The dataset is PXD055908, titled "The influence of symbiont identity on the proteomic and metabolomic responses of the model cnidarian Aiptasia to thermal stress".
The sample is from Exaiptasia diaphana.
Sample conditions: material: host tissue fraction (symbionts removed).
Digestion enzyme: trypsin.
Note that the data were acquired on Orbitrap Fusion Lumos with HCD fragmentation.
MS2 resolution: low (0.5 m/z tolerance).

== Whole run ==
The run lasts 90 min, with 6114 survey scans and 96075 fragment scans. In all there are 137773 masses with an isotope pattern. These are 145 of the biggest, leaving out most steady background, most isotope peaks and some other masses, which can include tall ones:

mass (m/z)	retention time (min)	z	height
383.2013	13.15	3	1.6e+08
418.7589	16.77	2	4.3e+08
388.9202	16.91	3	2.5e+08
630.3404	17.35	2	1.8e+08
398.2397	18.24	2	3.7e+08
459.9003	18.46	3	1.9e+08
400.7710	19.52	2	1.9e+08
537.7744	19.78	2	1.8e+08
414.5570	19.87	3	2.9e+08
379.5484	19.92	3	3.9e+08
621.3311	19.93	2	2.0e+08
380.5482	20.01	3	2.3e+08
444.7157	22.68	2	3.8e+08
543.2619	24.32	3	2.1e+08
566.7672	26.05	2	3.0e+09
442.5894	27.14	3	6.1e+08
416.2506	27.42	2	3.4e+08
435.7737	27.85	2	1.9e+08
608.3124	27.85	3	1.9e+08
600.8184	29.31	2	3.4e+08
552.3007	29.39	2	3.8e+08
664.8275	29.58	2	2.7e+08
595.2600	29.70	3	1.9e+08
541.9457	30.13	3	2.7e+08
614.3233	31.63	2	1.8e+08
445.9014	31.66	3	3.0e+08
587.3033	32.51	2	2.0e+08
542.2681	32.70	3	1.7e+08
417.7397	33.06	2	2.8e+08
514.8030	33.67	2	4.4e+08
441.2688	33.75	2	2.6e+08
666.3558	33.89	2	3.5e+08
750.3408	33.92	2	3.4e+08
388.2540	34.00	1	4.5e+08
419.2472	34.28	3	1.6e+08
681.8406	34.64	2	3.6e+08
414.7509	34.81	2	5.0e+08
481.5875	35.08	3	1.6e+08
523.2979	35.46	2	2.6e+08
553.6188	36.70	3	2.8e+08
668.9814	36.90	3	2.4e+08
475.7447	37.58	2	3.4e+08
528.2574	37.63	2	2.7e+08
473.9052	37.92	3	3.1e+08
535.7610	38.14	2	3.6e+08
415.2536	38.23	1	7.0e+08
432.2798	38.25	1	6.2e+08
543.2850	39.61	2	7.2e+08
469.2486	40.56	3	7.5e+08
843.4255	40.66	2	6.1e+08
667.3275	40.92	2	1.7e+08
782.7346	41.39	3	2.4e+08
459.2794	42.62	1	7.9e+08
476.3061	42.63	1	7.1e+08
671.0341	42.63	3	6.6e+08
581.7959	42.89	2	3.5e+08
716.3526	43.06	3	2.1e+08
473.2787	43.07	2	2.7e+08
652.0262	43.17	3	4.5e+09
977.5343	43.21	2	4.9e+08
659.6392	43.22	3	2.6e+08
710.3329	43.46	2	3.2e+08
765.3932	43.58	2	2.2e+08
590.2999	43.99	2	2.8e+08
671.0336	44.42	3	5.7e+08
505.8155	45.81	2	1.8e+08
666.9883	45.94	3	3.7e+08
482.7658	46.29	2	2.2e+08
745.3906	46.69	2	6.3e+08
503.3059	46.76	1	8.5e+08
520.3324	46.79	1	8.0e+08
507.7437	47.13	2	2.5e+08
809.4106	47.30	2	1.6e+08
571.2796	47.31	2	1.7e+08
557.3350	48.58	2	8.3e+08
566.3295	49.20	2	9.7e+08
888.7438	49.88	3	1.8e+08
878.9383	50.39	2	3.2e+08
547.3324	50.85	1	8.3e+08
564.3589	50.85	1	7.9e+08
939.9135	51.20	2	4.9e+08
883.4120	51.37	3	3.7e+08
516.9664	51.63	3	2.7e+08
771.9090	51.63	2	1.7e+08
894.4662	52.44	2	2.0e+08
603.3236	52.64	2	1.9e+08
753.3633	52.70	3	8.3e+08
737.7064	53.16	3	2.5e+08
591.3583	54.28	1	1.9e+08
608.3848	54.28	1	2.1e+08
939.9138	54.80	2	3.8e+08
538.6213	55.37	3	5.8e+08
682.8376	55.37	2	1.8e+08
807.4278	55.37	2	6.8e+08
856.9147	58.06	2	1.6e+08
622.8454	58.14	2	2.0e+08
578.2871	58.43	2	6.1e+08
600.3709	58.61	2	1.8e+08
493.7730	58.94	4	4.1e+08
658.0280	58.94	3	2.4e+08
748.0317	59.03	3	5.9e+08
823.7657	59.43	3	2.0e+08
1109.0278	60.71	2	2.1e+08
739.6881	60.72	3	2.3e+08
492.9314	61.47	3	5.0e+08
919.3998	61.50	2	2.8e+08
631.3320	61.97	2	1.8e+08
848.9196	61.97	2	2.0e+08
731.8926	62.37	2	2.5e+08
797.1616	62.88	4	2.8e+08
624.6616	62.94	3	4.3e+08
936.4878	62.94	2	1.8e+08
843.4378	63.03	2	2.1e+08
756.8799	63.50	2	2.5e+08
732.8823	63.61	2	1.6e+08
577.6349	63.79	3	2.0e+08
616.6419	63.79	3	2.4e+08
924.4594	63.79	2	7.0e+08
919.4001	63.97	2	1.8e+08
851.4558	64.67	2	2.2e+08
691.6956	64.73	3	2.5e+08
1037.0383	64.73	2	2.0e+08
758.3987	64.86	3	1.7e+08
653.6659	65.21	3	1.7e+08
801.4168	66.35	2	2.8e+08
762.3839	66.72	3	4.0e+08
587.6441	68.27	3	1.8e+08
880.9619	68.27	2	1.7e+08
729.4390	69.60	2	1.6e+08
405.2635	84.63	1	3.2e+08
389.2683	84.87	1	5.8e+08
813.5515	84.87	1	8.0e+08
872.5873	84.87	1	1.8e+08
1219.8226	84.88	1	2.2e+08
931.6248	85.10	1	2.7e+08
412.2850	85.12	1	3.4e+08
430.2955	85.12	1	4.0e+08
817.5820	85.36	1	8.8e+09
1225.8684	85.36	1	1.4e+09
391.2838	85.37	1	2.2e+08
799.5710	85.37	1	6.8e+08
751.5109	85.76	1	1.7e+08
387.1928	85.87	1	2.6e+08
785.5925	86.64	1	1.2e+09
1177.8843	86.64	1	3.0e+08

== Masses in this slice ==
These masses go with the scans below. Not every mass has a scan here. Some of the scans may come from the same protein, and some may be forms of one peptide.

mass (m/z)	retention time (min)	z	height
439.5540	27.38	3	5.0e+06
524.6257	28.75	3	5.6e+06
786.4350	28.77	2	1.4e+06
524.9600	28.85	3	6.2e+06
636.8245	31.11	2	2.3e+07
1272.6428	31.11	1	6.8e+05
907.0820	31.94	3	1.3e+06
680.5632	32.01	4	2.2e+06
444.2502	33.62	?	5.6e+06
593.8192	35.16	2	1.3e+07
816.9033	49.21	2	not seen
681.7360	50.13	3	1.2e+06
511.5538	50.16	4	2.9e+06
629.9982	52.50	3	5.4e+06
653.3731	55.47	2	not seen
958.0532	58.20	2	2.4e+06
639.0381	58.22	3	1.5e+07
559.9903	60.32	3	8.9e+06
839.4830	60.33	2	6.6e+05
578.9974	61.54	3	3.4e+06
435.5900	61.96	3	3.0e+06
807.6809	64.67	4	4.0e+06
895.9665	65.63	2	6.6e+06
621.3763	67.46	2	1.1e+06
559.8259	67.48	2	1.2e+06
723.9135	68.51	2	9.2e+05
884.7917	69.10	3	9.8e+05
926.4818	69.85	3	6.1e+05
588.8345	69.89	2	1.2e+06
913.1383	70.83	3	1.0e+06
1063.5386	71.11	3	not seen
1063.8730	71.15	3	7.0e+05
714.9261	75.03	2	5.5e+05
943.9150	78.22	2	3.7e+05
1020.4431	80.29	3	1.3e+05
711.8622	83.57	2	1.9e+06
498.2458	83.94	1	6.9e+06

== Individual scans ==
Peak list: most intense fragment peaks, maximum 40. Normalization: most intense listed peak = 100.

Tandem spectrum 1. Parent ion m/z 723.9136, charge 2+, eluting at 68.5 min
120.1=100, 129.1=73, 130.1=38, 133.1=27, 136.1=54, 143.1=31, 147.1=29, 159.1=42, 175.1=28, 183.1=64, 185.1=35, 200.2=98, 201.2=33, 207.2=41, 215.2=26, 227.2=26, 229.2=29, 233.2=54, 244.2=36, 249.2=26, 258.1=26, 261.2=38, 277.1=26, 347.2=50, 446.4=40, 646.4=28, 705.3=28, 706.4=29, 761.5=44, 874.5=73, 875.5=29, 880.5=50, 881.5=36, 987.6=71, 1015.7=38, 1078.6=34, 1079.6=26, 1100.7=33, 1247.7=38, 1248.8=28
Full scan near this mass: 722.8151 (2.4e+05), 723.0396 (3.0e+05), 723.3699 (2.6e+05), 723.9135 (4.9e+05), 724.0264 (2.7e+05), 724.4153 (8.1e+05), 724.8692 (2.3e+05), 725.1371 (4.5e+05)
Top candidate: AQFLLLDSLGIEK
Posterior probability: 99%
Other candidates: none close
Protein: AB hydrolase-1 domain-containing protein (A0A913Y997)
Interpreted peaks:
120.1	F immonium
200.2	b_2
129.1	y_1-H2O
874.5	y_8
987.6	y_9
183.1	b_2-NH3
347.2	b_3
761.5	y_7
446.4	y_4
1247.7	y_11
1100.7	y_10
147.1	y_1
875.5	y_8 13C
646.4	y_6
1248.8	y_11 13C
258.1	y_2-H2O

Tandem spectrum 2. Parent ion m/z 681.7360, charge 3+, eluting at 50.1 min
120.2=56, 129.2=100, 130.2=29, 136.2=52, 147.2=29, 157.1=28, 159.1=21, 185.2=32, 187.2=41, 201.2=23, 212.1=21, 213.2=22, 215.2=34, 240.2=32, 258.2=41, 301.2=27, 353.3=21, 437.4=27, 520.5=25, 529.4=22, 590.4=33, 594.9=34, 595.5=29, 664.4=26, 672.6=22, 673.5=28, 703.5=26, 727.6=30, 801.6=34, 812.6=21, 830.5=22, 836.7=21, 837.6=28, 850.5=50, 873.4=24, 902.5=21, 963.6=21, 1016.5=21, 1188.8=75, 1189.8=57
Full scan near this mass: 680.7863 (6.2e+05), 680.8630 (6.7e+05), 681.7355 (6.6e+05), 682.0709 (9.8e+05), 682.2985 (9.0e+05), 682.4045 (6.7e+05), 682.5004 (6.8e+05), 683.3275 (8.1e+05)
Top candidate: GVTIASGGVLPNIHPELLKK
Posterior probability: 90%
Other candidates: none close
Protein: Macro domain-containing protein (A0A913XVY8)
Interpreted peaks:
129.2	a_2 or y_1-H2O
1188.8	y_10
1189.8	y_10 13C
258.2	b_3
801.6	y_15 2+
594.9	y_10 2+
590.4	b_13 2+
240.2	b_3-H2O
727.6	y_6
147.2	y_1
157.1	b_2
529.4	b_6
353.3	b_4-H2O

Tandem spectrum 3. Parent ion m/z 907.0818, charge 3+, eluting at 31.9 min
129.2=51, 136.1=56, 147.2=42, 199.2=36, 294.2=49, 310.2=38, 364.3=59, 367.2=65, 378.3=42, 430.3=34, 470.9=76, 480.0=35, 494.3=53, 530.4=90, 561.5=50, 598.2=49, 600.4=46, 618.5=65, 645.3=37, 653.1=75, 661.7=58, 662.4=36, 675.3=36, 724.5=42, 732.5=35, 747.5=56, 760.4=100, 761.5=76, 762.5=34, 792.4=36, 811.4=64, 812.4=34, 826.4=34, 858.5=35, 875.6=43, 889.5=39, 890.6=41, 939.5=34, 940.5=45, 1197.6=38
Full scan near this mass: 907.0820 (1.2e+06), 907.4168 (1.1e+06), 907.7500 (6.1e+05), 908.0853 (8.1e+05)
Top candidate: ILHVHC[Carbamidomethyl]PTYNSAEEEQSTESLM[Oxidation]K
Posterior probability: 99%
Other candidates: none close
Protein: Macro domain-containing protein (A0A913XVY8)
Interpreted peaks:
760.4	b_6
618.5	b_10 2+
811.4	y_7
364.3	b_3
661.7	b_11 2+
136.1	Y immonium
494.3	y_4
129.2	y_1-H2O
561.5	b_9 2+
294.2	y_2
600.4	b_5
940.5	b_8-H2O
724.5	y_6
147.2	y_1
1197.6	y_10
199.2	a_2
480.0	b_8 2+
812.4	y_7 13C
826.4	b_14 2+
939.5	y_8

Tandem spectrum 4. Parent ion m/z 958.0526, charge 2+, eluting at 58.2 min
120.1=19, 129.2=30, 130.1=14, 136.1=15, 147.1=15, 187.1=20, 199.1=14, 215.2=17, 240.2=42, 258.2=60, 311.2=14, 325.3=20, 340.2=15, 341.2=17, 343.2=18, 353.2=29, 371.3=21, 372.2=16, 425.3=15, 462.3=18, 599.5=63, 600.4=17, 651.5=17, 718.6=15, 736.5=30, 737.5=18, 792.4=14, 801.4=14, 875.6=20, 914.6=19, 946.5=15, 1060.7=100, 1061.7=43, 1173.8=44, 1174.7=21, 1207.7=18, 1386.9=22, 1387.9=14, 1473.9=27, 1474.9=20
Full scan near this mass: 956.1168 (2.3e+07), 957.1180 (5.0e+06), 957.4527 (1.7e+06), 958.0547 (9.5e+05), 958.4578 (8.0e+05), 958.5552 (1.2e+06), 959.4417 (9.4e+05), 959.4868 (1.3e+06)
Relative to scan 2, this peptide measures about 128.10 Da lighter. Shared peaks include scan 2's b_3 and y_1. Moved by the same mass: scan 2's y_6 to 599.5 (y_5 here), y_10 to 1060.7 (y_9 here).
Top candidate: GVTIASGGVLPNIHPELLK
Posterior probability: 99%
Other candidates: none close
Protein: Macro domain-containing protein (A0A913XVY8)
Interpreted peaks:
1060.7	y_9
599.5	y_5
258.2	b_3
1173.8	y_10
1061.7	y_9 13C
240.2	b_3-H2O
736.5	y_6
129.2	a_2 or y_1-H2O
353.2	b_4-H2O
1473.9	y_14
1386.9	y_13
1174.7	y_10 13C
371.3	b_4
1474.9	y_14 13C
343.2	a_4
600.4	y_5 13C
147.1	y_1
718.6	y_6-H2O
425.3	b_5-NH3
1387.9	y_13 13C

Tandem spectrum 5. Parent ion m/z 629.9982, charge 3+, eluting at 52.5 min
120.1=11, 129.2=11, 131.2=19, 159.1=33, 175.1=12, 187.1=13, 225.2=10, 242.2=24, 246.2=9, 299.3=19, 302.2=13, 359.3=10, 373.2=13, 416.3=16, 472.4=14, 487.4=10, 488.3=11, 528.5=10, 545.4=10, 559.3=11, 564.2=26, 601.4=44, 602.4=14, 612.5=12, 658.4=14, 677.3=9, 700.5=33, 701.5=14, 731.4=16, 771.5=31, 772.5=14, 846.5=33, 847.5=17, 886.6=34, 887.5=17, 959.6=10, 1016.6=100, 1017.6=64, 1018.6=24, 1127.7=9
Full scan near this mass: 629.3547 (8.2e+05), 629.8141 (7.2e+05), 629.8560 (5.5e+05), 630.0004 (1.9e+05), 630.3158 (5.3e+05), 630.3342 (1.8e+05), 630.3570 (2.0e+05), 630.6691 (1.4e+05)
Top candidate: KPSGPTISADEFLELQR
Posterior probability: 90%
Other candidates: none close
Protein: Dynactin subunit 1 (A0A913XQ75)
Interpreted peaks:
416.3	y_3
658.4	y_5
175.1	y_1
120.1	F immonium
545.4	y_4

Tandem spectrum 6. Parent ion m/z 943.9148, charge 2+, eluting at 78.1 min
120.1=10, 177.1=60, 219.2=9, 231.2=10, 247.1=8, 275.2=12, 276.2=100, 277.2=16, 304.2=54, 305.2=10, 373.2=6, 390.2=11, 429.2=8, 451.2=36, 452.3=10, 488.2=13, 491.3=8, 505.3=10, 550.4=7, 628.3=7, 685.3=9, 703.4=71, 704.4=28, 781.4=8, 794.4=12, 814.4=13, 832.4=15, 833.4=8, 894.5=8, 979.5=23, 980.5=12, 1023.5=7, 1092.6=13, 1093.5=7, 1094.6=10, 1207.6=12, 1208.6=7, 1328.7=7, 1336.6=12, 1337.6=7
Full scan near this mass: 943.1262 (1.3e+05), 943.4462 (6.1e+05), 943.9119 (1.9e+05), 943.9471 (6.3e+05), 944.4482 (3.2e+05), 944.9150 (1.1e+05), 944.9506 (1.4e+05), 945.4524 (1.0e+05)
Top candidate: [Gln->pyro-Glu]-QFNDASFAEIADDASFR
Posterior probability: 90%
Other candidates: none close
Protein: EFR3-like protein (A0A913XYM0)
Interpreted peaks:
304.2	y_2-H2O
488.2	b_4
120.1	F immonium
231.2	a_2
1094.6	y_10
894.5	y_8
781.4	y_7
1023.5	y_9
628.3	b_6-H2O
1328.7	y_12
373.2	b_3

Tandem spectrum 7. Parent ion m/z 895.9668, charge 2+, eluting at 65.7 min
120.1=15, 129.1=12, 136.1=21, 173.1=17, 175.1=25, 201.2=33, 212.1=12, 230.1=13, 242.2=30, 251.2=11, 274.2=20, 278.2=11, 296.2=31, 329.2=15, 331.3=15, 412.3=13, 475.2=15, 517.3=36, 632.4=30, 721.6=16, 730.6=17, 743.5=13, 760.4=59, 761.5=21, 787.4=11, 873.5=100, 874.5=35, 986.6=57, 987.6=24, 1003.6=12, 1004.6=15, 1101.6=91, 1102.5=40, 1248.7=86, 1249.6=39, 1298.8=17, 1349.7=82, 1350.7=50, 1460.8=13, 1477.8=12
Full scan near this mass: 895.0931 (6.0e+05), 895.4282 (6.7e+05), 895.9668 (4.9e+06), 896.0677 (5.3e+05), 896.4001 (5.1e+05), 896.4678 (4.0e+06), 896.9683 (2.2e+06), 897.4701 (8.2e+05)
Top candidate: LSLQTFDILQDNEVR
Posterior probability: 99%
Other candidates: none close
Protein: Thioredoxin domain-containing protein (A0A913Y2V8)
Interpreted peaks:
873.5	y_7
1101.6	y_9
1248.7	y_10
1349.7	y_11
760.4	y_6
986.6	y_8
1350.7	y_11 13C
1102.5	y_9 13C
1249.6	y_10 13C
517.3	y_4
874.5	y_7 13C
201.2	b_2
296.2	b_3-H2O
632.4	y_5
175.1	y_1
987.6	y_8 13C
761.5	y_6 13C
274.2	y_2
173.1	a_2
730.6	y_12-H2O 2+
120.1	F immonium
743.5	y_6-NH3
1460.8	y_12-NH3
1003.6	a_9
1477.8	y_12
787.4	b_7-H2O

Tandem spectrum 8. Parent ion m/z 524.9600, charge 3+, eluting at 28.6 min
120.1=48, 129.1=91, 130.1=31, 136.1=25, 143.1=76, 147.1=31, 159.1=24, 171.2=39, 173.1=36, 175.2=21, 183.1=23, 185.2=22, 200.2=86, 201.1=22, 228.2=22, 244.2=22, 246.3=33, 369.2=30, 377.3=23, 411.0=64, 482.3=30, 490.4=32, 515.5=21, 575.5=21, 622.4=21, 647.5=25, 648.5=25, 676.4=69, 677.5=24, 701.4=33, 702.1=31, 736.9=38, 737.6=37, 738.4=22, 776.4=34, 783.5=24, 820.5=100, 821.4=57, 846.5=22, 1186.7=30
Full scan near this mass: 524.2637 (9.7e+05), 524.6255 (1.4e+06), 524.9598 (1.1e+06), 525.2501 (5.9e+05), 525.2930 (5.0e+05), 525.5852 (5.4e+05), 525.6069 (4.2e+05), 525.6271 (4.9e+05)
Top candidate: VASKGPGEGISVLTEK picked at isotope +1
Posterior probability: 99%
Other candidates: none close
Protein: Macro domain-containing protein (A0A913XVY8)
Interpreted peaks:
129.1	y_1-H2O
143.1	a_2
676.4	y_6
171.2	b_2
736.9	y_15 2+
701.4	y_14 2+
490.4	y_4
147.1	y_1
1186.7	y_12
369.2	b_4-NH3
677.5	y_6 13C
783.5	b_9
377.3	y_3
846.5	y_8

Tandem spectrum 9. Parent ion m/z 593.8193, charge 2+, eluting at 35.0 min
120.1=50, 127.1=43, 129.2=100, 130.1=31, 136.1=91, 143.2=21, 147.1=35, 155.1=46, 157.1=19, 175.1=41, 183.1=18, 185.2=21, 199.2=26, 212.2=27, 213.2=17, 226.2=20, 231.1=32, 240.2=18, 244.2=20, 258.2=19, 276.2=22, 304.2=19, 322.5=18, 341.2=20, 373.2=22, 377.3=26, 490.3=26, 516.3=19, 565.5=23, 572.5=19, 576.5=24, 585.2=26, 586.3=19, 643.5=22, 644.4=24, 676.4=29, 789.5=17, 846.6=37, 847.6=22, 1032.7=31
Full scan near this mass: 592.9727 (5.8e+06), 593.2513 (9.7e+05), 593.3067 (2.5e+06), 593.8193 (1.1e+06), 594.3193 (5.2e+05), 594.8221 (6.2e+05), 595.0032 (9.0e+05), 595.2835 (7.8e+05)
Top candidate: GPGEGISVLTEK
Posterior probability: 99%
Other candidates: none close
Protein: Macro domain-containing protein (A0A913XVY8)
Interpreted peaks:
129.2	y_1-H2O
155.1	b_2
127.1	a_2
846.6	y_8
147.1	y_1
1032.7	y_10
676.4	y_6
212.2	b_3
585.2	precursor-H2O 2+
490.3	y_4
377.3	y_3
565.5	y_11 2+
847.6	y_8 13C
276.2	y_2
341.2	b_4
258.2	y_2-H2O
572.5	y_5-NH3
789.5	y_7

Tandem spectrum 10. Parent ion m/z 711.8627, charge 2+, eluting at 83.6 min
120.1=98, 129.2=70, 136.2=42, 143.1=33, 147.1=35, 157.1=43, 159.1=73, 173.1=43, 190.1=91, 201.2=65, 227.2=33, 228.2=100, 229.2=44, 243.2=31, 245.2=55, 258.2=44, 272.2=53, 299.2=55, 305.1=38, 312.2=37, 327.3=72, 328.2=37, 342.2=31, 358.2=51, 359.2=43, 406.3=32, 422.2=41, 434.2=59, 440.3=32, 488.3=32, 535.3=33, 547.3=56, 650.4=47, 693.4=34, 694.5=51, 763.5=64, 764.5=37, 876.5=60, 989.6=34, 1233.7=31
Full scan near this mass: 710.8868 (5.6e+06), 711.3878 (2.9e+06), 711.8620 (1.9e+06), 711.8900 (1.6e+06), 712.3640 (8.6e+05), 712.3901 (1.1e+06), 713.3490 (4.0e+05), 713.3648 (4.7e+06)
Top candidate: [Acetyl]-M[Oxidation]DELLLDLFQK
Posterior probability: 99%
Other candidates: none close
Protein: Uncharacterized protein (A0A913WWE1)
Interpreted peaks:
120.1	F immonium
190.1	b_1
129.2	y_1-H2O
763.5	y_6
876.5	y_7
434.2	b_3
547.3	b_4
650.4	y_5
422.2	y_3
305.1	b_2
764.5	y_6 13C
147.1	y_1
989.6	y_8
535.3	y_4
406.3	a_3
1233.7	y_10

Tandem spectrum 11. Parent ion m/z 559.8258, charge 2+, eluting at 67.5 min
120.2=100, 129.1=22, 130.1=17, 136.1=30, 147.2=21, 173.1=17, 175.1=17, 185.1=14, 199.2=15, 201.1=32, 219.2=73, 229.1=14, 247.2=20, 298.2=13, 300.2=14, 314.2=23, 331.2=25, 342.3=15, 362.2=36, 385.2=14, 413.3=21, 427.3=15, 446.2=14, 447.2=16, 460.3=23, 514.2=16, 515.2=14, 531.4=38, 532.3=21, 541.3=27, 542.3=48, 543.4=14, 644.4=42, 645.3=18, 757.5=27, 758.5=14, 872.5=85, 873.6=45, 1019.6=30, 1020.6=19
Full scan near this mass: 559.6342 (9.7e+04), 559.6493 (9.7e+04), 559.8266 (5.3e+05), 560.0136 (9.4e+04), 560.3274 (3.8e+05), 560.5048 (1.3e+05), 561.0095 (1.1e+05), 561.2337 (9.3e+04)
Top candidate: VFDILAELAK
Posterior probability: 99%
Other candidates: none close
Protein: Uncharacterized protein (A0A913WWE1)
Interpreted peaks:
120.2	F immonium
872.5	y_8
219.2	a_2
873.6	y_8 13C
644.4	y_6
531.4	y_5
362.2	b_3
201.1	y_2-NH3
1019.6	y_9
757.5	y_7
331.2	y_3
314.2	y_3-NH3
460.3	y_4
129.1	y_1-H2O
147.2	y_1
247.2	b_2
1020.6	y_9 13C
645.3	y_6 13C
447.2	a_4
229.1	b_2-H2O
758.5	y_7 13C

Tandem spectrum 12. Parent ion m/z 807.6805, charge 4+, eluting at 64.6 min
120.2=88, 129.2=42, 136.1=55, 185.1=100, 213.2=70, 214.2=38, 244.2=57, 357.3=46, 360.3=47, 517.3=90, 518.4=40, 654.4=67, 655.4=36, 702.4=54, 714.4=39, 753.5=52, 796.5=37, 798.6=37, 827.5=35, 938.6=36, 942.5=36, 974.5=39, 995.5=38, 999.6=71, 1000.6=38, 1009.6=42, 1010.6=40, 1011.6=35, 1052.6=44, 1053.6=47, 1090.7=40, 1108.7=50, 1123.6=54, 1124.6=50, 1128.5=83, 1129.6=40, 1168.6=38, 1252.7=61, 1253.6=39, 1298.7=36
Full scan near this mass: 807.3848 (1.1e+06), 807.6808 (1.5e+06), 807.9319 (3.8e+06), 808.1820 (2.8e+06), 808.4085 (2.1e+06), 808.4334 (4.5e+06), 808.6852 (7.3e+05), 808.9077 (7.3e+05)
Top candidate: VLFLGQHLTVVQGNIENIEADAIVHPTDGK
Posterior probability: 90%
Other candidates: none close
Protein: Macro domain-containing protein (A0A913XVY8)
Interpreted peaks:
185.1	a_2
517.3	y_5
120.2	F immonium
213.2	b_2
654.4	y_6
1252.7	y_12
1123.6	y_11
753.5	y_7
1108.7	b_10
1053.6	b_19 2+
360.3	b_3
1052.6	y_10
1009.6	b_9
129.2	y_1-H2O
518.4	y_5 13C
1090.7	b_10-H2O
1253.6	y_12 13C
655.4	y_6 13C

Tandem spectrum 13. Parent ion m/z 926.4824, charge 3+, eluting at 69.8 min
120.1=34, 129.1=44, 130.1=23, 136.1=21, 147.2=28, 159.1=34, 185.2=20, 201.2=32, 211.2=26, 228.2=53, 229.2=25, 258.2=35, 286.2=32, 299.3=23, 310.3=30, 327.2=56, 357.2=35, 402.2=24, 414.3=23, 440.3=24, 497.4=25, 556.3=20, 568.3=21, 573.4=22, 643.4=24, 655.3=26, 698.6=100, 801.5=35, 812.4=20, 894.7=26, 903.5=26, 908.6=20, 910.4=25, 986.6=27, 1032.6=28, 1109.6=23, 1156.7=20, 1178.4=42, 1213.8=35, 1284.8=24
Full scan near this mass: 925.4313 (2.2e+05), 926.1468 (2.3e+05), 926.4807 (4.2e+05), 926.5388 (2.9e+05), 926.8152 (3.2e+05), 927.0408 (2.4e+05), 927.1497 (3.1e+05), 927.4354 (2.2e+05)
Top candidate: unknown

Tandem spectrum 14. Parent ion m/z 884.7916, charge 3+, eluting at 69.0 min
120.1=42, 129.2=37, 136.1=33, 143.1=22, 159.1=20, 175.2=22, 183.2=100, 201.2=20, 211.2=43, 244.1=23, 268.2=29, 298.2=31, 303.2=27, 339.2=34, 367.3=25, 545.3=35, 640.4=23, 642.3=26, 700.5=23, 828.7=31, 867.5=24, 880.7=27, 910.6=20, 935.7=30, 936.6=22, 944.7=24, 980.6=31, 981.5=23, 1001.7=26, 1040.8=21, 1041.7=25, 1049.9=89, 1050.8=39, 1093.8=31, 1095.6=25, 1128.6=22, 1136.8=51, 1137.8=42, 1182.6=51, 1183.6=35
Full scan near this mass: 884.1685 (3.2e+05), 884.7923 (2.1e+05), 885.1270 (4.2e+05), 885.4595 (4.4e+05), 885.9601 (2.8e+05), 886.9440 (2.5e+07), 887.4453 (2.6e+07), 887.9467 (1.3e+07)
Top candidate: GLPISSPLQSVDYLSDANHILEQR
Posterior probability: 90%
Other candidates: none close
Protein: Acyl-coenzyme A oxidase (A0A913Y4N0)
Interpreted peaks:
1049.9	y_18 2+
1136.8	y_20 2+
1182.6	y_10
1183.6	y_10 13C
545.3	y_4
136.1	Y immonium
980.6	y_8 or b_10
935.7	y_16-H2O 2+
268.2	b_3
880.7	y_15 2+
303.2	y_2
1095.6	y_9
944.7	y_16 2+
640.4	y_5-H2O
143.1	a_2
175.2	y_1

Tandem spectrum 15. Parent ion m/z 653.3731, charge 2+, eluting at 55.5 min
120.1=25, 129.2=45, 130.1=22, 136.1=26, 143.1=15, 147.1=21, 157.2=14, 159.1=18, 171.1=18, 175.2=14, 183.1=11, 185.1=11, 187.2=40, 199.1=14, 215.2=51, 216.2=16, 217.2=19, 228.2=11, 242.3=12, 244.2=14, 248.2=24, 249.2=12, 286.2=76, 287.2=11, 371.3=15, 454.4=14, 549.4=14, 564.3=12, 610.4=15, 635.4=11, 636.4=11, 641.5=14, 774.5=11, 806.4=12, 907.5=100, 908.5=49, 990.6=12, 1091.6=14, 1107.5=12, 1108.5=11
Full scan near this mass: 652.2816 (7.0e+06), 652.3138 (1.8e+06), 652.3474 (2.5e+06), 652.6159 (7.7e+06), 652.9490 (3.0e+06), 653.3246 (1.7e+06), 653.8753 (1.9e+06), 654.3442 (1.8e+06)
Top candidate: TLAIPSIGTGTFK
Posterior probability: 90%
Other candidates: none close
Protein: Macro domain-containing protein (A0A913XVY8)
Interpreted peaks:
907.5	y_9
286.2	b_3
215.2	b_2
908.5	y_9 13C
129.2	y_1-H2O
187.2	a_2
120.1	F immonium
147.1	y_1
371.3	a_4
610.4	y_6
454.4	y_9 2+
1091.6	y_11

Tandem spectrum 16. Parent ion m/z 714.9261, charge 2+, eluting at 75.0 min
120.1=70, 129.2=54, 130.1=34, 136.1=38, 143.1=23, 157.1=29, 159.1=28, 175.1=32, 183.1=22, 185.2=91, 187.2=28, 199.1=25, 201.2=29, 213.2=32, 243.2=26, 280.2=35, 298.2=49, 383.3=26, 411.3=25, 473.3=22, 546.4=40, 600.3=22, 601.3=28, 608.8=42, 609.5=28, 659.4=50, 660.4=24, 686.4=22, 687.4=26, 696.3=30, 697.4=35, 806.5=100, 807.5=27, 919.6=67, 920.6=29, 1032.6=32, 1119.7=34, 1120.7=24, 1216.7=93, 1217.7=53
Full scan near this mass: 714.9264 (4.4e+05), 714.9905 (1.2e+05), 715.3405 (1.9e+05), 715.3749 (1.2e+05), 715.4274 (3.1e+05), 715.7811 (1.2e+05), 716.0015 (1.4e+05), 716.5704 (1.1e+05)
Top candidate: IVPSLLFILEER
Posterior probability: 99%
Other candidates: none close
Protein: EFR3-like protein (A0A913XYM0)
Interpreted peaks:
806.5	y_6
1216.7	y_10
185.2	a_2
120.1	F immonium
919.6	y_7
1217.7	y_10 13C
659.4	y_5
608.8	y_10 2+
546.4	y_4
1119.7	y_9
1032.6	y_8
213.2	b_2
175.1	y_1
157.1	y_1-H2O
920.6	y_7 13C
807.5	y_6 13C
660.4	y_5 13C
1120.7	y_9 13C

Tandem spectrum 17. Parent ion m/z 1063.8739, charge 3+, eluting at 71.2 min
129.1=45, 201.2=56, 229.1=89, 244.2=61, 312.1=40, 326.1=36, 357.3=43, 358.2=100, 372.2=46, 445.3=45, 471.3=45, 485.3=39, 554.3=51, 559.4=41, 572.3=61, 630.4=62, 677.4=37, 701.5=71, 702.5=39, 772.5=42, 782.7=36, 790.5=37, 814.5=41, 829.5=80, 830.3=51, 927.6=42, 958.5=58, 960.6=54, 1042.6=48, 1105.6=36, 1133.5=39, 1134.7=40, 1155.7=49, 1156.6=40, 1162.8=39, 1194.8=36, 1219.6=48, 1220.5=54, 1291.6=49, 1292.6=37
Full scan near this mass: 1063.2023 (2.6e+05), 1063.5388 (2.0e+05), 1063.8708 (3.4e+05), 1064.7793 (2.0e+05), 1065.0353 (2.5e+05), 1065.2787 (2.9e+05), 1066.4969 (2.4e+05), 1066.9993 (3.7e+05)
Top candidate: VEELTLDLEILKNEISEGGM[Oxidation]EGAAANAQVK picked at isotope +2
Posterior probability: 99%
Other candidates: none close
Protein: Dynactin subunit 1 (A0A913XQ75)
Interpreted peaks:
358.2	b_3
229.1	b_2
829.5	y_9
701.5	y_7
630.4	y_6
572.3	b_5
958.5	y_10
201.2	a_2
960.6	y_19 2+
554.3	b_5-H2O
830.3	y_9 13C
1155.7	b_10
1219.6	y_13
1042.6	b_9
445.3	y_4
129.1	y_1-H2O
471.3	b_4
772.5	y_8
559.4	y_5
1156.6	b_10 13C
702.5	y_7 13C
1162.8	y_12
1105.6	y_11
1194.8	y_23 2+

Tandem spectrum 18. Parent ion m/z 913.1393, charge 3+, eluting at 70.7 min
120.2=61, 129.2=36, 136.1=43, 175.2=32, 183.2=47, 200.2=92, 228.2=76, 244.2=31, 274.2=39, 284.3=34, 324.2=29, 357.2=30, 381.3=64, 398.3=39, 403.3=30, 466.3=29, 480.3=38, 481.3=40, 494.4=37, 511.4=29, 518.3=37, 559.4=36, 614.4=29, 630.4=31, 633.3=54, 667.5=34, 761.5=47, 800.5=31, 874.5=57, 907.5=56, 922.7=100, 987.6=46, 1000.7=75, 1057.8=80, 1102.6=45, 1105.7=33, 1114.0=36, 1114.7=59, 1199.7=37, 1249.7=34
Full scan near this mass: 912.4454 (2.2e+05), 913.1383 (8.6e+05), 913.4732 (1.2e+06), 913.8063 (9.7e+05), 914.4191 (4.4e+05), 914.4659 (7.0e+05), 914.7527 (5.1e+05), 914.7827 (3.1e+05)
Top candidate: QVIGILNGVGADYSTFDILKDDEVR
Posterior probability: 99%
Other candidates: none close
Protein: Thioredoxin domain-containing protein (A0A913Y2V8)
Interpreted peaks:
922.7	y_16 2+
200.2	a_2
1057.8	y_19 2+
228.2	b_2
1000.7	y_18 2+
381.3	b_4-NH3 or y_6 2+
120.2	F immonium
874.5	y_7
907.5	precursor-H2O 3+
633.3	y_5
761.5	y_6
987.6	y_8
1102.6	y_9
136.1	Y immonium
398.3	b_4
274.2	y_2
480.3	y_12 3+
494.4	y_8 2+ or b_5-NH3
518.3	y_4
1114.0	y_20 2+
667.5	y_18 3+
1249.7	y_10
175.2	y_1
403.3	y_3
324.2	b_3-NH3
511.4	b_5

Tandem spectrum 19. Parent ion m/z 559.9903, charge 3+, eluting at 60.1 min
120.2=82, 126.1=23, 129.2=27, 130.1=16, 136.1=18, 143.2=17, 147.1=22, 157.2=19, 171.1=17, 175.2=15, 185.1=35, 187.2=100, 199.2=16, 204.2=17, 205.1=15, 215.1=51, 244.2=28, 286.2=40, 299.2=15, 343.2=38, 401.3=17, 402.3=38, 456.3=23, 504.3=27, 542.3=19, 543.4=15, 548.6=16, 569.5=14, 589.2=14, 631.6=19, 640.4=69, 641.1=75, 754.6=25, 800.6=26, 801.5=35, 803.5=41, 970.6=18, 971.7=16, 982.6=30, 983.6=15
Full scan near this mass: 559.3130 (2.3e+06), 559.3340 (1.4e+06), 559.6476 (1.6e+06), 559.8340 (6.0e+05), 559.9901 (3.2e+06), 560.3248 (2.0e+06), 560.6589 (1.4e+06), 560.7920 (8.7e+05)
Compared with scan 15, the neutral mass is about 372.22 Da heavier. Shared peaks include that scan's b_2, b_3 and y_1. Moved by the same mass, divided by the ion's charge: that scan's y_6 to 982.6 (y_9 here), y_9 2+ to 640.4 (y_12 2+ here).
Top candidate: TLAIPSIGTGTFKFPK
Posterior probability: 90%
Other candidates: none close
Protein: Macro domain-containing protein (A0A913XVY8)
Interpreted peaks:
187.2	a_2
120.2	F immonium
640.4	y_12 2+
215.1	b_2
286.2	b_3
982.6	y_9
244.2	y_2
129.2	y_1-H2O
456.3	b_10 2+
147.1	y_1
548.6	y_10 2+
983.6	y_9 13C

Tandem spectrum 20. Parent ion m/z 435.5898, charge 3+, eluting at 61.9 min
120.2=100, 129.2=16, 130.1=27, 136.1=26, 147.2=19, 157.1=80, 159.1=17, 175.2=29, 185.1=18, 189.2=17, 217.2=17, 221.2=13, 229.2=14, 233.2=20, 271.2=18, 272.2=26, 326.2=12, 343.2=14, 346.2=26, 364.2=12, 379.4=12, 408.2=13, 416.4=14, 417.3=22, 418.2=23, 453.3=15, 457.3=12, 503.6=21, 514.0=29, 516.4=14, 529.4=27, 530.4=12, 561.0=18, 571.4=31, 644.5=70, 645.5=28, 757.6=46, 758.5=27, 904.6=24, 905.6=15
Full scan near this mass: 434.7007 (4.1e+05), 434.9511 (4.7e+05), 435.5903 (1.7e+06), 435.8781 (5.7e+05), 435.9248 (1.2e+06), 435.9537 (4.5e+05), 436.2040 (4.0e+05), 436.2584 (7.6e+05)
Top candidate: ALDTFIDLLRK
Posterior probability: 99%
Other candidates: none close
Protein: Dynactin subunit 1 (A0A913XQ75)
Interpreted peaks:
120.2	F immonium
157.1	a_2
644.5	y_5
757.6	y_6
645.5	y_5 13C
130.1	y_1-NH3
758.5	y_6 13C
529.4	y_4
272.2	a_3
904.6	y_7
503.6	y_8 2+
147.2	y_1
561.0	y_9 2+
185.1	b_2
129.2	y_1-H2O
905.6	y_7 13C
416.4	y_3
379.4	y_6 2+
530.4	y_4 13C

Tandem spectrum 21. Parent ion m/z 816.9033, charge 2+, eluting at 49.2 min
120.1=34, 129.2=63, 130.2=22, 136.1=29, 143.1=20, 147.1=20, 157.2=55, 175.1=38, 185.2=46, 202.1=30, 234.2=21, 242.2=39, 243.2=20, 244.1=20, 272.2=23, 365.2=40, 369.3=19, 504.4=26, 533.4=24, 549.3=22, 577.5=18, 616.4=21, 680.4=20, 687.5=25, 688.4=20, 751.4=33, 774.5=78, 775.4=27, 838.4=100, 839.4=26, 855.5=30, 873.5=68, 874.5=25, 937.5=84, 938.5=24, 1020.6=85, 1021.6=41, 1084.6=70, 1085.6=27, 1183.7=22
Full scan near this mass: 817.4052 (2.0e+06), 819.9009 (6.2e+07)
Top candidate: AISNYFVSAM[Oxidation]ASSIR
Posterior probability: 99%
Other candidates: none close
Protein: Macro domain-containing protein (A0A913XVY8)
Interpreted peaks:
838.4	y_8
937.5	y_9
1084.6	y_10
157.2	a_2
185.2	b_2
175.1	y_1
120.1	F immonium
751.4	y_7
136.1	Y immonium
1085.6	y_10 13C
839.4	y_8 13C
938.5	y_9 13C
533.4	y_5
272.2	b_3
549.3	b_5
680.4	y_6
369.3	b_4-NH3

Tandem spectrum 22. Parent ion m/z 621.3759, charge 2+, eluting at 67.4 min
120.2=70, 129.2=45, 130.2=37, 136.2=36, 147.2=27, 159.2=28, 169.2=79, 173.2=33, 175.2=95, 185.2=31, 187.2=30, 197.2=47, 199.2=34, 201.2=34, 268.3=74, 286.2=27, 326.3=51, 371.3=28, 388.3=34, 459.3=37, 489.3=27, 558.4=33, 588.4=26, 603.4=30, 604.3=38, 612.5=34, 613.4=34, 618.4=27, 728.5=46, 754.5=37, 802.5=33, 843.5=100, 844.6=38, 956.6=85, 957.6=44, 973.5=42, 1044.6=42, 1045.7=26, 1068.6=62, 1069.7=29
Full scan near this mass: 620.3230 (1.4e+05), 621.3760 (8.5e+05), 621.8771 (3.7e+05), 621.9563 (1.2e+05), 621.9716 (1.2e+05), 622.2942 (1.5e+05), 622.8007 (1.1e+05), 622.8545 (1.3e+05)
Top candidate: ATILDGLVAQLK
Posterior probability: 99%
Other candidates: none close
Protein: Heparanase-like (A0A913XQZ2)
Interpreted peaks:
843.5	y_8
956.6	y_9
268.3	b_3-H2O
728.5	y_7
957.6	y_9 13C
844.6	y_8 13C
459.3	y_4
612.5	precursor-H2O 2+
388.3	y_3
558.4	y_5
173.2	b_2
1069.7	y_10
371.3	a_4
147.2	y_1
286.2	b_3

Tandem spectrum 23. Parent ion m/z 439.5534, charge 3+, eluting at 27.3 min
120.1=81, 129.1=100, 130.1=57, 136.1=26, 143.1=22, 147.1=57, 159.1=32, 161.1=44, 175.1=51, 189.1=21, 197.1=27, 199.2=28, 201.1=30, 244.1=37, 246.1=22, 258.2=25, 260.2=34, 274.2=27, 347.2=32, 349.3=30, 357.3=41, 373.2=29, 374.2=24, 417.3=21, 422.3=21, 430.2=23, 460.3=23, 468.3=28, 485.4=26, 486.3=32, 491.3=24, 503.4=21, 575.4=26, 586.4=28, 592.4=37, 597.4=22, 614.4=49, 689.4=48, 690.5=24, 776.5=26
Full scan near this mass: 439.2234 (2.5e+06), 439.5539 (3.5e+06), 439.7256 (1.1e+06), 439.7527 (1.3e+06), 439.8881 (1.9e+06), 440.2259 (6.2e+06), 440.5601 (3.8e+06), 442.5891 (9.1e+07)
Top candidate: none found

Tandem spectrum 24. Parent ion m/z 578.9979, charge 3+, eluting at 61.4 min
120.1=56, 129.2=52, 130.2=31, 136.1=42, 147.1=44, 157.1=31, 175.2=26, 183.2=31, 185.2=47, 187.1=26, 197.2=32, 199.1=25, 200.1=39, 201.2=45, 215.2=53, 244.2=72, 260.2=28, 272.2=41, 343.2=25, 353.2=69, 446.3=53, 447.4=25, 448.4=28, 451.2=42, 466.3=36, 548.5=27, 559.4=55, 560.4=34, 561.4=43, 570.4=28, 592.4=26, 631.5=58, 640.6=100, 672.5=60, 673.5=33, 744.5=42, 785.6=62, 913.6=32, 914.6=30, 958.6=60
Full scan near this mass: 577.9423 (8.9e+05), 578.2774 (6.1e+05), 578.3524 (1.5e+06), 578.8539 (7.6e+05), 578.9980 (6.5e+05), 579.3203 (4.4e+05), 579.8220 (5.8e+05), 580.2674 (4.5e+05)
Top candidate: [Carbamidomethyl]-TLAIPSIGTGTFKFPK
Posterior probability: 35%
Other candidates: none close
Protein: Macro domain-containing protein (A0A913XVY8), if the peptide is right
Interpreted peaks:
640.6	y_12 2+
244.2	y_2
120.1	F immonium
129.2	y_1-H2O
147.1	y_1
272.2	b_2
260.2	y_4 2+
548.5	y_10 2+
343.2	b_3

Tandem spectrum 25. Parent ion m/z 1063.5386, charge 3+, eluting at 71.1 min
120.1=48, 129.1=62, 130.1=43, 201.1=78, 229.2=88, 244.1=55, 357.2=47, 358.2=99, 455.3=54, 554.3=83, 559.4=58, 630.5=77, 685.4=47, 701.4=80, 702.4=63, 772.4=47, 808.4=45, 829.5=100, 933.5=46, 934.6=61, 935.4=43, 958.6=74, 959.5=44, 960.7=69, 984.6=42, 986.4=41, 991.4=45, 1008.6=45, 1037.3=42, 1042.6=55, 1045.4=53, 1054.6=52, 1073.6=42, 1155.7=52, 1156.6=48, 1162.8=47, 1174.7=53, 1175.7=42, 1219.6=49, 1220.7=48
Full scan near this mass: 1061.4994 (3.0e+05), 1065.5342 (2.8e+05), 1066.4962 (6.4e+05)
Top candidate: VEELTLDLEILKNEISEGGM[Oxidation]EGAAANAQVK picked at isotope +1
Posterior probability: 90%
Other candidates: none close
Protein: Dynactin subunit 1 (A0A913XQ75)
Interpreted peaks:
829.5	y_9
358.2	b_3
229.2	b_2
554.3	b_5-H2O
701.4	y_7
201.1	a_2
630.5	y_6
958.6	y_10
960.7	y_19 2+
129.1	y_1-H2O
559.4	y_5
1042.6	b_9
1155.7	b_10
1219.6	y_13
685.4	b_6
772.4	y_8
1162.8	y_12
959.5	y_10 13C
1073.6	y_21 2+

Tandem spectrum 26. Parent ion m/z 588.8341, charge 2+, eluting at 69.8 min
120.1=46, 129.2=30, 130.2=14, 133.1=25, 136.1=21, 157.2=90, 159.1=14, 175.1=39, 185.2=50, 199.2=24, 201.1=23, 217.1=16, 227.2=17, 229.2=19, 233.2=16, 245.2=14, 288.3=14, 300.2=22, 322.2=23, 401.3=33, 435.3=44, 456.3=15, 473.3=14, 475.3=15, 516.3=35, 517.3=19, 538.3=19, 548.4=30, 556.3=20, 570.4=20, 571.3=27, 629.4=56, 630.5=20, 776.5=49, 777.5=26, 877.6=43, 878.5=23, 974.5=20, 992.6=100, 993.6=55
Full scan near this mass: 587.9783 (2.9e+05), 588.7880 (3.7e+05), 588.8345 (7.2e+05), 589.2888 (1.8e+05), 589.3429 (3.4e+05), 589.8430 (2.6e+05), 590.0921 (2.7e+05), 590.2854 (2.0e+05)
Against scan 20, the neutral mass is about 128.09 Da lighter. Shared peaks include scan 20's b_2. Moved by the same mass: that scan's y_3 to 288.3 (y_2 here), y_4 to 401.3 (y_3 here), y_5 to 516.3 (y_4 here), y_6 to 629.4 (y_5 here), y_7 to 776.5 (y_6 here).
Top candidate: ALDTFIDLLR
Posterior probability: 99%
Other candidates: none close
Protein: Dynactin subunit 1 (A0A913XQ75)
Interpreted peaks:
992.6	y_8
157.2	a_2 or y_1-H2O
629.4	y_5
993.6	y_8 13C
185.2	b_2
776.5	y_6
120.1	F immonium
877.6	y_7
175.1	y_1
516.3	y_4
401.3	y_3
548.4	b_5
777.5	y_6 13C
878.5	y_7 13C
300.2	b_3
974.5	y_8-H2O
630.5	y_5 13C
288.3	y_2

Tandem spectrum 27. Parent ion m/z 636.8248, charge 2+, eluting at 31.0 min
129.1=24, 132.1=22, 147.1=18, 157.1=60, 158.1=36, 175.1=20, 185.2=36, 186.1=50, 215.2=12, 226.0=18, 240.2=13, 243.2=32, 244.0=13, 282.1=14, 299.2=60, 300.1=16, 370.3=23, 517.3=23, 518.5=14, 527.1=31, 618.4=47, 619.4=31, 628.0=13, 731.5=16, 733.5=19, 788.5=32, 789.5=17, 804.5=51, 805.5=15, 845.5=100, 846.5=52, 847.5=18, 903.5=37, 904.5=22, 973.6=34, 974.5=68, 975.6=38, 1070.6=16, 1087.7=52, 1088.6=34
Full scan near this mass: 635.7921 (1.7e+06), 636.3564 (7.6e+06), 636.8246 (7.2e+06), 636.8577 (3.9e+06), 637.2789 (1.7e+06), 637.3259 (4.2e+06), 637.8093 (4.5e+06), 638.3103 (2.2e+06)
Top candidate: NALAVADDENLK
Posterior probability: 99%
Other candidates: none close
Protein: Macro domain-containing protein (A0A913XVY8)
Interpreted peaks:
974.5	y_9
299.2	b_3
1087.7	y_10
804.5	y_7
186.1	b_2
618.4	y_5
975.6	y_9 13C
903.5	y_8
1088.6	y_10 13C
129.1	y_1-H2O
370.3	b_4
904.5	y_8 13C
733.5	y_6
147.1	y_1
1070.6	y_10-NH3
805.5	y_7 13C
282.1	b_3-NH3
628.0	precursor-H2O 2+

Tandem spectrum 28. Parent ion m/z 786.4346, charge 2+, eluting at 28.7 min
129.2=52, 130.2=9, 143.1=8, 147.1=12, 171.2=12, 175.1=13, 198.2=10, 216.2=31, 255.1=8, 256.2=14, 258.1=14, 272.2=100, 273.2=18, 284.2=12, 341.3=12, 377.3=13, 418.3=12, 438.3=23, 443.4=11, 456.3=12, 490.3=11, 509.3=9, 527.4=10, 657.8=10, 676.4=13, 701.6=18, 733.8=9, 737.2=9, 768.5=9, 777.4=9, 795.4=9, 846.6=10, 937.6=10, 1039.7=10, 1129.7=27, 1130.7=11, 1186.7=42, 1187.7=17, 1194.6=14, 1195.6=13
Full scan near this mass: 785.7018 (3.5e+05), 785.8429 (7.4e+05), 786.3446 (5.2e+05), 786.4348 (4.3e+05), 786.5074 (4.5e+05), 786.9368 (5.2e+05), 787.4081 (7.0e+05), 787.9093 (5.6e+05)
Relative to scan 9, the neutral mass is about 385.23 Da heavier. Shared peaks include scan 9's y_1, y_3, y_4, y_6 and y_8.
Top candidate: VASKGPGEGISVLTEK
Posterior probability: 99%
Other candidates: none close
Protein: Macro domain-containing protein (A0A913XVY8)
Interpreted peaks:
129.2	y_1-H2O
1186.7	y_12
1129.7	y_11
701.6	y_14 2+
1187.7	y_12 13C
258.1	b_3
676.4	y_6
377.3	y_3
147.1	y_1
171.2	b_2
490.3	y_4
443.4	b_5
1130.7	y_11 13C
846.6	y_8
657.8	y_13 2+
777.4	precursor-H2O 2+
737.2	y_15 2+
143.1	a_2

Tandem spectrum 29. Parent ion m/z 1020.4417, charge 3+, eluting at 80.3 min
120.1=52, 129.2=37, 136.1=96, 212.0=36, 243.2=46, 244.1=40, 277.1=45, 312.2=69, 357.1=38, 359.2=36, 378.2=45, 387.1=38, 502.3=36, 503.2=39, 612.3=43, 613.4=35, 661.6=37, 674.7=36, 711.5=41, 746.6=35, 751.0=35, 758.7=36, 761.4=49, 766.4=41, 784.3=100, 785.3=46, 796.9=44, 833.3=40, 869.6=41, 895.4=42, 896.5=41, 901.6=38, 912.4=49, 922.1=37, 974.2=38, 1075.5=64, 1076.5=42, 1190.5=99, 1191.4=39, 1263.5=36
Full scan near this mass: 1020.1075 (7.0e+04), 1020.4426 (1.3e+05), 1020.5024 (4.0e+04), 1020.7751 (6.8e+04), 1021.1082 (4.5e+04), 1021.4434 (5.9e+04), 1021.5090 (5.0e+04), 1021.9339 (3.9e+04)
Top candidate: IEPNFC[Carbamidomethyl]PEFEIESYLDYQGDSFC[Carbamidomethyl]AK picked at isotope +1
Posterior probability: 90%
Other candidates: none close
Protein: AB hydrolase-1 domain-containing protein (A0A913Y997)
Interpreted peaks:
784.3	y_7
1190.5	y_10
136.1	Y immonium
312.2	a_3
1075.5	y_9
120.1	F immonium
761.4	b_6
912.4	y_8
785.3	y_7 13C
243.2	b_2
378.2	y_3
796.9	b_13 2+
612.3	y_5
1076.5	y_9 13C
869.6	b_14-H2O 2+
1191.4	y_10 13C
1263.5	b_10

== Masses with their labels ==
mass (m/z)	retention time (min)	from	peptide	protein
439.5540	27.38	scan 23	unlabelled	-
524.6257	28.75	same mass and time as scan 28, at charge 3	VASKGPGEGISVLTEK	Macro domain-containing protein (A0A913XVY8)
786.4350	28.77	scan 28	VASKGPGEGISVLTEK	Macro domain-containing protein (A0A913XVY8)
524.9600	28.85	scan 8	VASKGPGEGISVLTEK picked at isotope +1	Macro domain-containing protein (A0A913XVY8)
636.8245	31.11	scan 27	NALAVADDENLK	Macro domain-containing protein (A0A913XVY8)
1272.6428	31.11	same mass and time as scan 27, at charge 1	NALAVADDENLK	Macro domain-containing protein (A0A913XVY8)
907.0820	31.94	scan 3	ILHVHC[Carbamidomethyl]PTYNSAEEEQSTESLM[Oxidation]K	Macro domain-containing protein (A0A913XVY8)
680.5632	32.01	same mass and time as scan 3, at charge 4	ILHVHC[Carbamidomethyl]PTYNSAEEEQSTESLM[Oxidation]K	Macro domain-containing protein (A0A913XVY8)
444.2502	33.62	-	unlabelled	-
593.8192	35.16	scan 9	GPGEGISVLTEK	Macro domain-containing protein (A0A913XVY8)
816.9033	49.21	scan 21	AISNYFVSAM[Oxidation]ASSIR	Macro domain-containing protein (A0A913XVY8)
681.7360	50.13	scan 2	GVTIASGGVLPNIHPELLKK	Macro domain-containing protein (A0A913XVY8)
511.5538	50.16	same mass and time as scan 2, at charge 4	GVTIASGGVLPNIHPELLKK	Macro domain-containing protein (A0A913XVY8)
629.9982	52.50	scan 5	KPSGPTISADEFLELQR	Dynactin subunit 1 (A0A913XQ75)
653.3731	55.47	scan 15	TLAIPSIGTGTFK	Macro domain-containing protein (A0A913XVY8)
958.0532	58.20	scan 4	GVTIASGGVLPNIHPELLK	Macro domain-containing protein (A0A913XVY8)
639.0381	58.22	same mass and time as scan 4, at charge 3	GVTIASGGVLPNIHPELLK	Macro domain-containing protein (A0A913XVY8)
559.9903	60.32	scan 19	TLAIPSIGTGTFKFPK	Macro domain-containing protein (A0A913XVY8)
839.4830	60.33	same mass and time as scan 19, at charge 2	TLAIPSIGTGTFKFPK	Macro domain-containing protein (A0A913XVY8)
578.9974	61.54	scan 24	[Carbamidomethyl]-TLAIPSIGTGTFKFPK (only a guess)	Macro domain-containing protein (A0A913XVY8), if the peptide is right
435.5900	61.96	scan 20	ALDTFIDLLRK	Dynactin subunit 1 (A0A913XQ75)
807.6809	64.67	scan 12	VLFLGQHLTVVQGNIENIEADAIVHPTDGK	Macro domain-containing protein (A0A913XVY8)
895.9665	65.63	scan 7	LSLQTFDILQDNEVR	Thioredoxin domain-containing protein (A0A913Y2V8)
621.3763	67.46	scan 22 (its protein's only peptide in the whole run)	ATILDGLVAQLK	Heparanase-like (A0A913XQZ2) (rests on one peptide)
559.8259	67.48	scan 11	VFDILAELAK	Uncharacterized protein (A0A913WWE1)
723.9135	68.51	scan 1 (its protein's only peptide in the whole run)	AQFLLLDSLGIEK	AB hydrolase-1 domain-containing protein (A0A913Y997) (rests on one peptide)
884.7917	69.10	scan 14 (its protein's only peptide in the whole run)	GLPISSPLQSVDYLSDANHILEQR	Acyl-coenzyme A oxidase (A0A913Y4N0) (rests on one peptide)
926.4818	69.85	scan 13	unlabelled	-
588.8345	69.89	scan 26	ALDTFIDLLR	Dynactin subunit 1 (A0A913XQ75)
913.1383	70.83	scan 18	QVIGILNGVGADYSTFDILKDDEVR	Thioredoxin domain-containing protein (A0A913Y2V8)
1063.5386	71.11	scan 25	VEELTLDLEILKNEISEGGM[Oxidation]EGAAANAQVK picked at isotope +1	Dynactin subunit 1 (A0A913XQ75)
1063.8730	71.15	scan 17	VEELTLDLEILKNEISEGGM[Oxidation]EGAAANAQVK picked at isotope +2	Dynactin subunit 1 (A0A913XQ75)
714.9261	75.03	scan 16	IVPSLLFILEER	EFR3-like protein (A0A913XYM0)
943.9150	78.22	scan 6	[Gln->pyro-Glu]-QFNDASFAEIADDASFR	EFR3-like protein (A0A913XYM0)
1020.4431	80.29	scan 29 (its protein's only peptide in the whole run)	IEPNFC[Carbamidomethyl]PEFEIESYLDYQGDSFC[Carbamidomethyl]AK picked at isotope +1	AB hydrolase-1 domain-containing protein (A0A913Y997) (rests on one peptide)
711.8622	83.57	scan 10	[Acetyl]-M[Oxidation]DELLLDLFQK	Uncharacterized protein (A0A913WWE1)
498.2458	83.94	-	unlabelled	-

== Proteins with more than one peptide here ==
- Scans 1 and 29: 2 peptides of AB hydrolase-1 domain-containing protein (A0A913Y997). These scans cover residues 4-16 and 121-145 of its 256 residues.
- Scans 2, 3, 4, 8, 9, 12, 15, 19, 21, 27 and 28: 10 peptides of Macro domain-containing protein (A0A913XVY8). These scans cover residues 100-119, 171-216, 267-289, 293-320 and 330-344 of its 367 residues. Scan 24 may belong here too.
- Scans 5, 17, 20, 25 and 26: 4 peptides of Dynactin subunit 1 (A0A913XQ75). These scans cover residues 183-199, 316-345 and 684-694 of its 1277 residues.
- Scans 6 and 16: 2 peptides of EFR3-like protein (A0A913XYM0). These scans cover residues 198-209 and 740-756 of its 806 residues.
- Scans 7 and 18: 2 peptides of Thioredoxin domain-containing protein (A0A913Y2V8). These scans cover residues 155-179 and 269-283 of its 326 residues.
- Scans 10 and 11: 2 peptides of Uncharacterized protein (A0A913WWE1). These scans cover residues 1-11 and 69-78 of its 628 residues.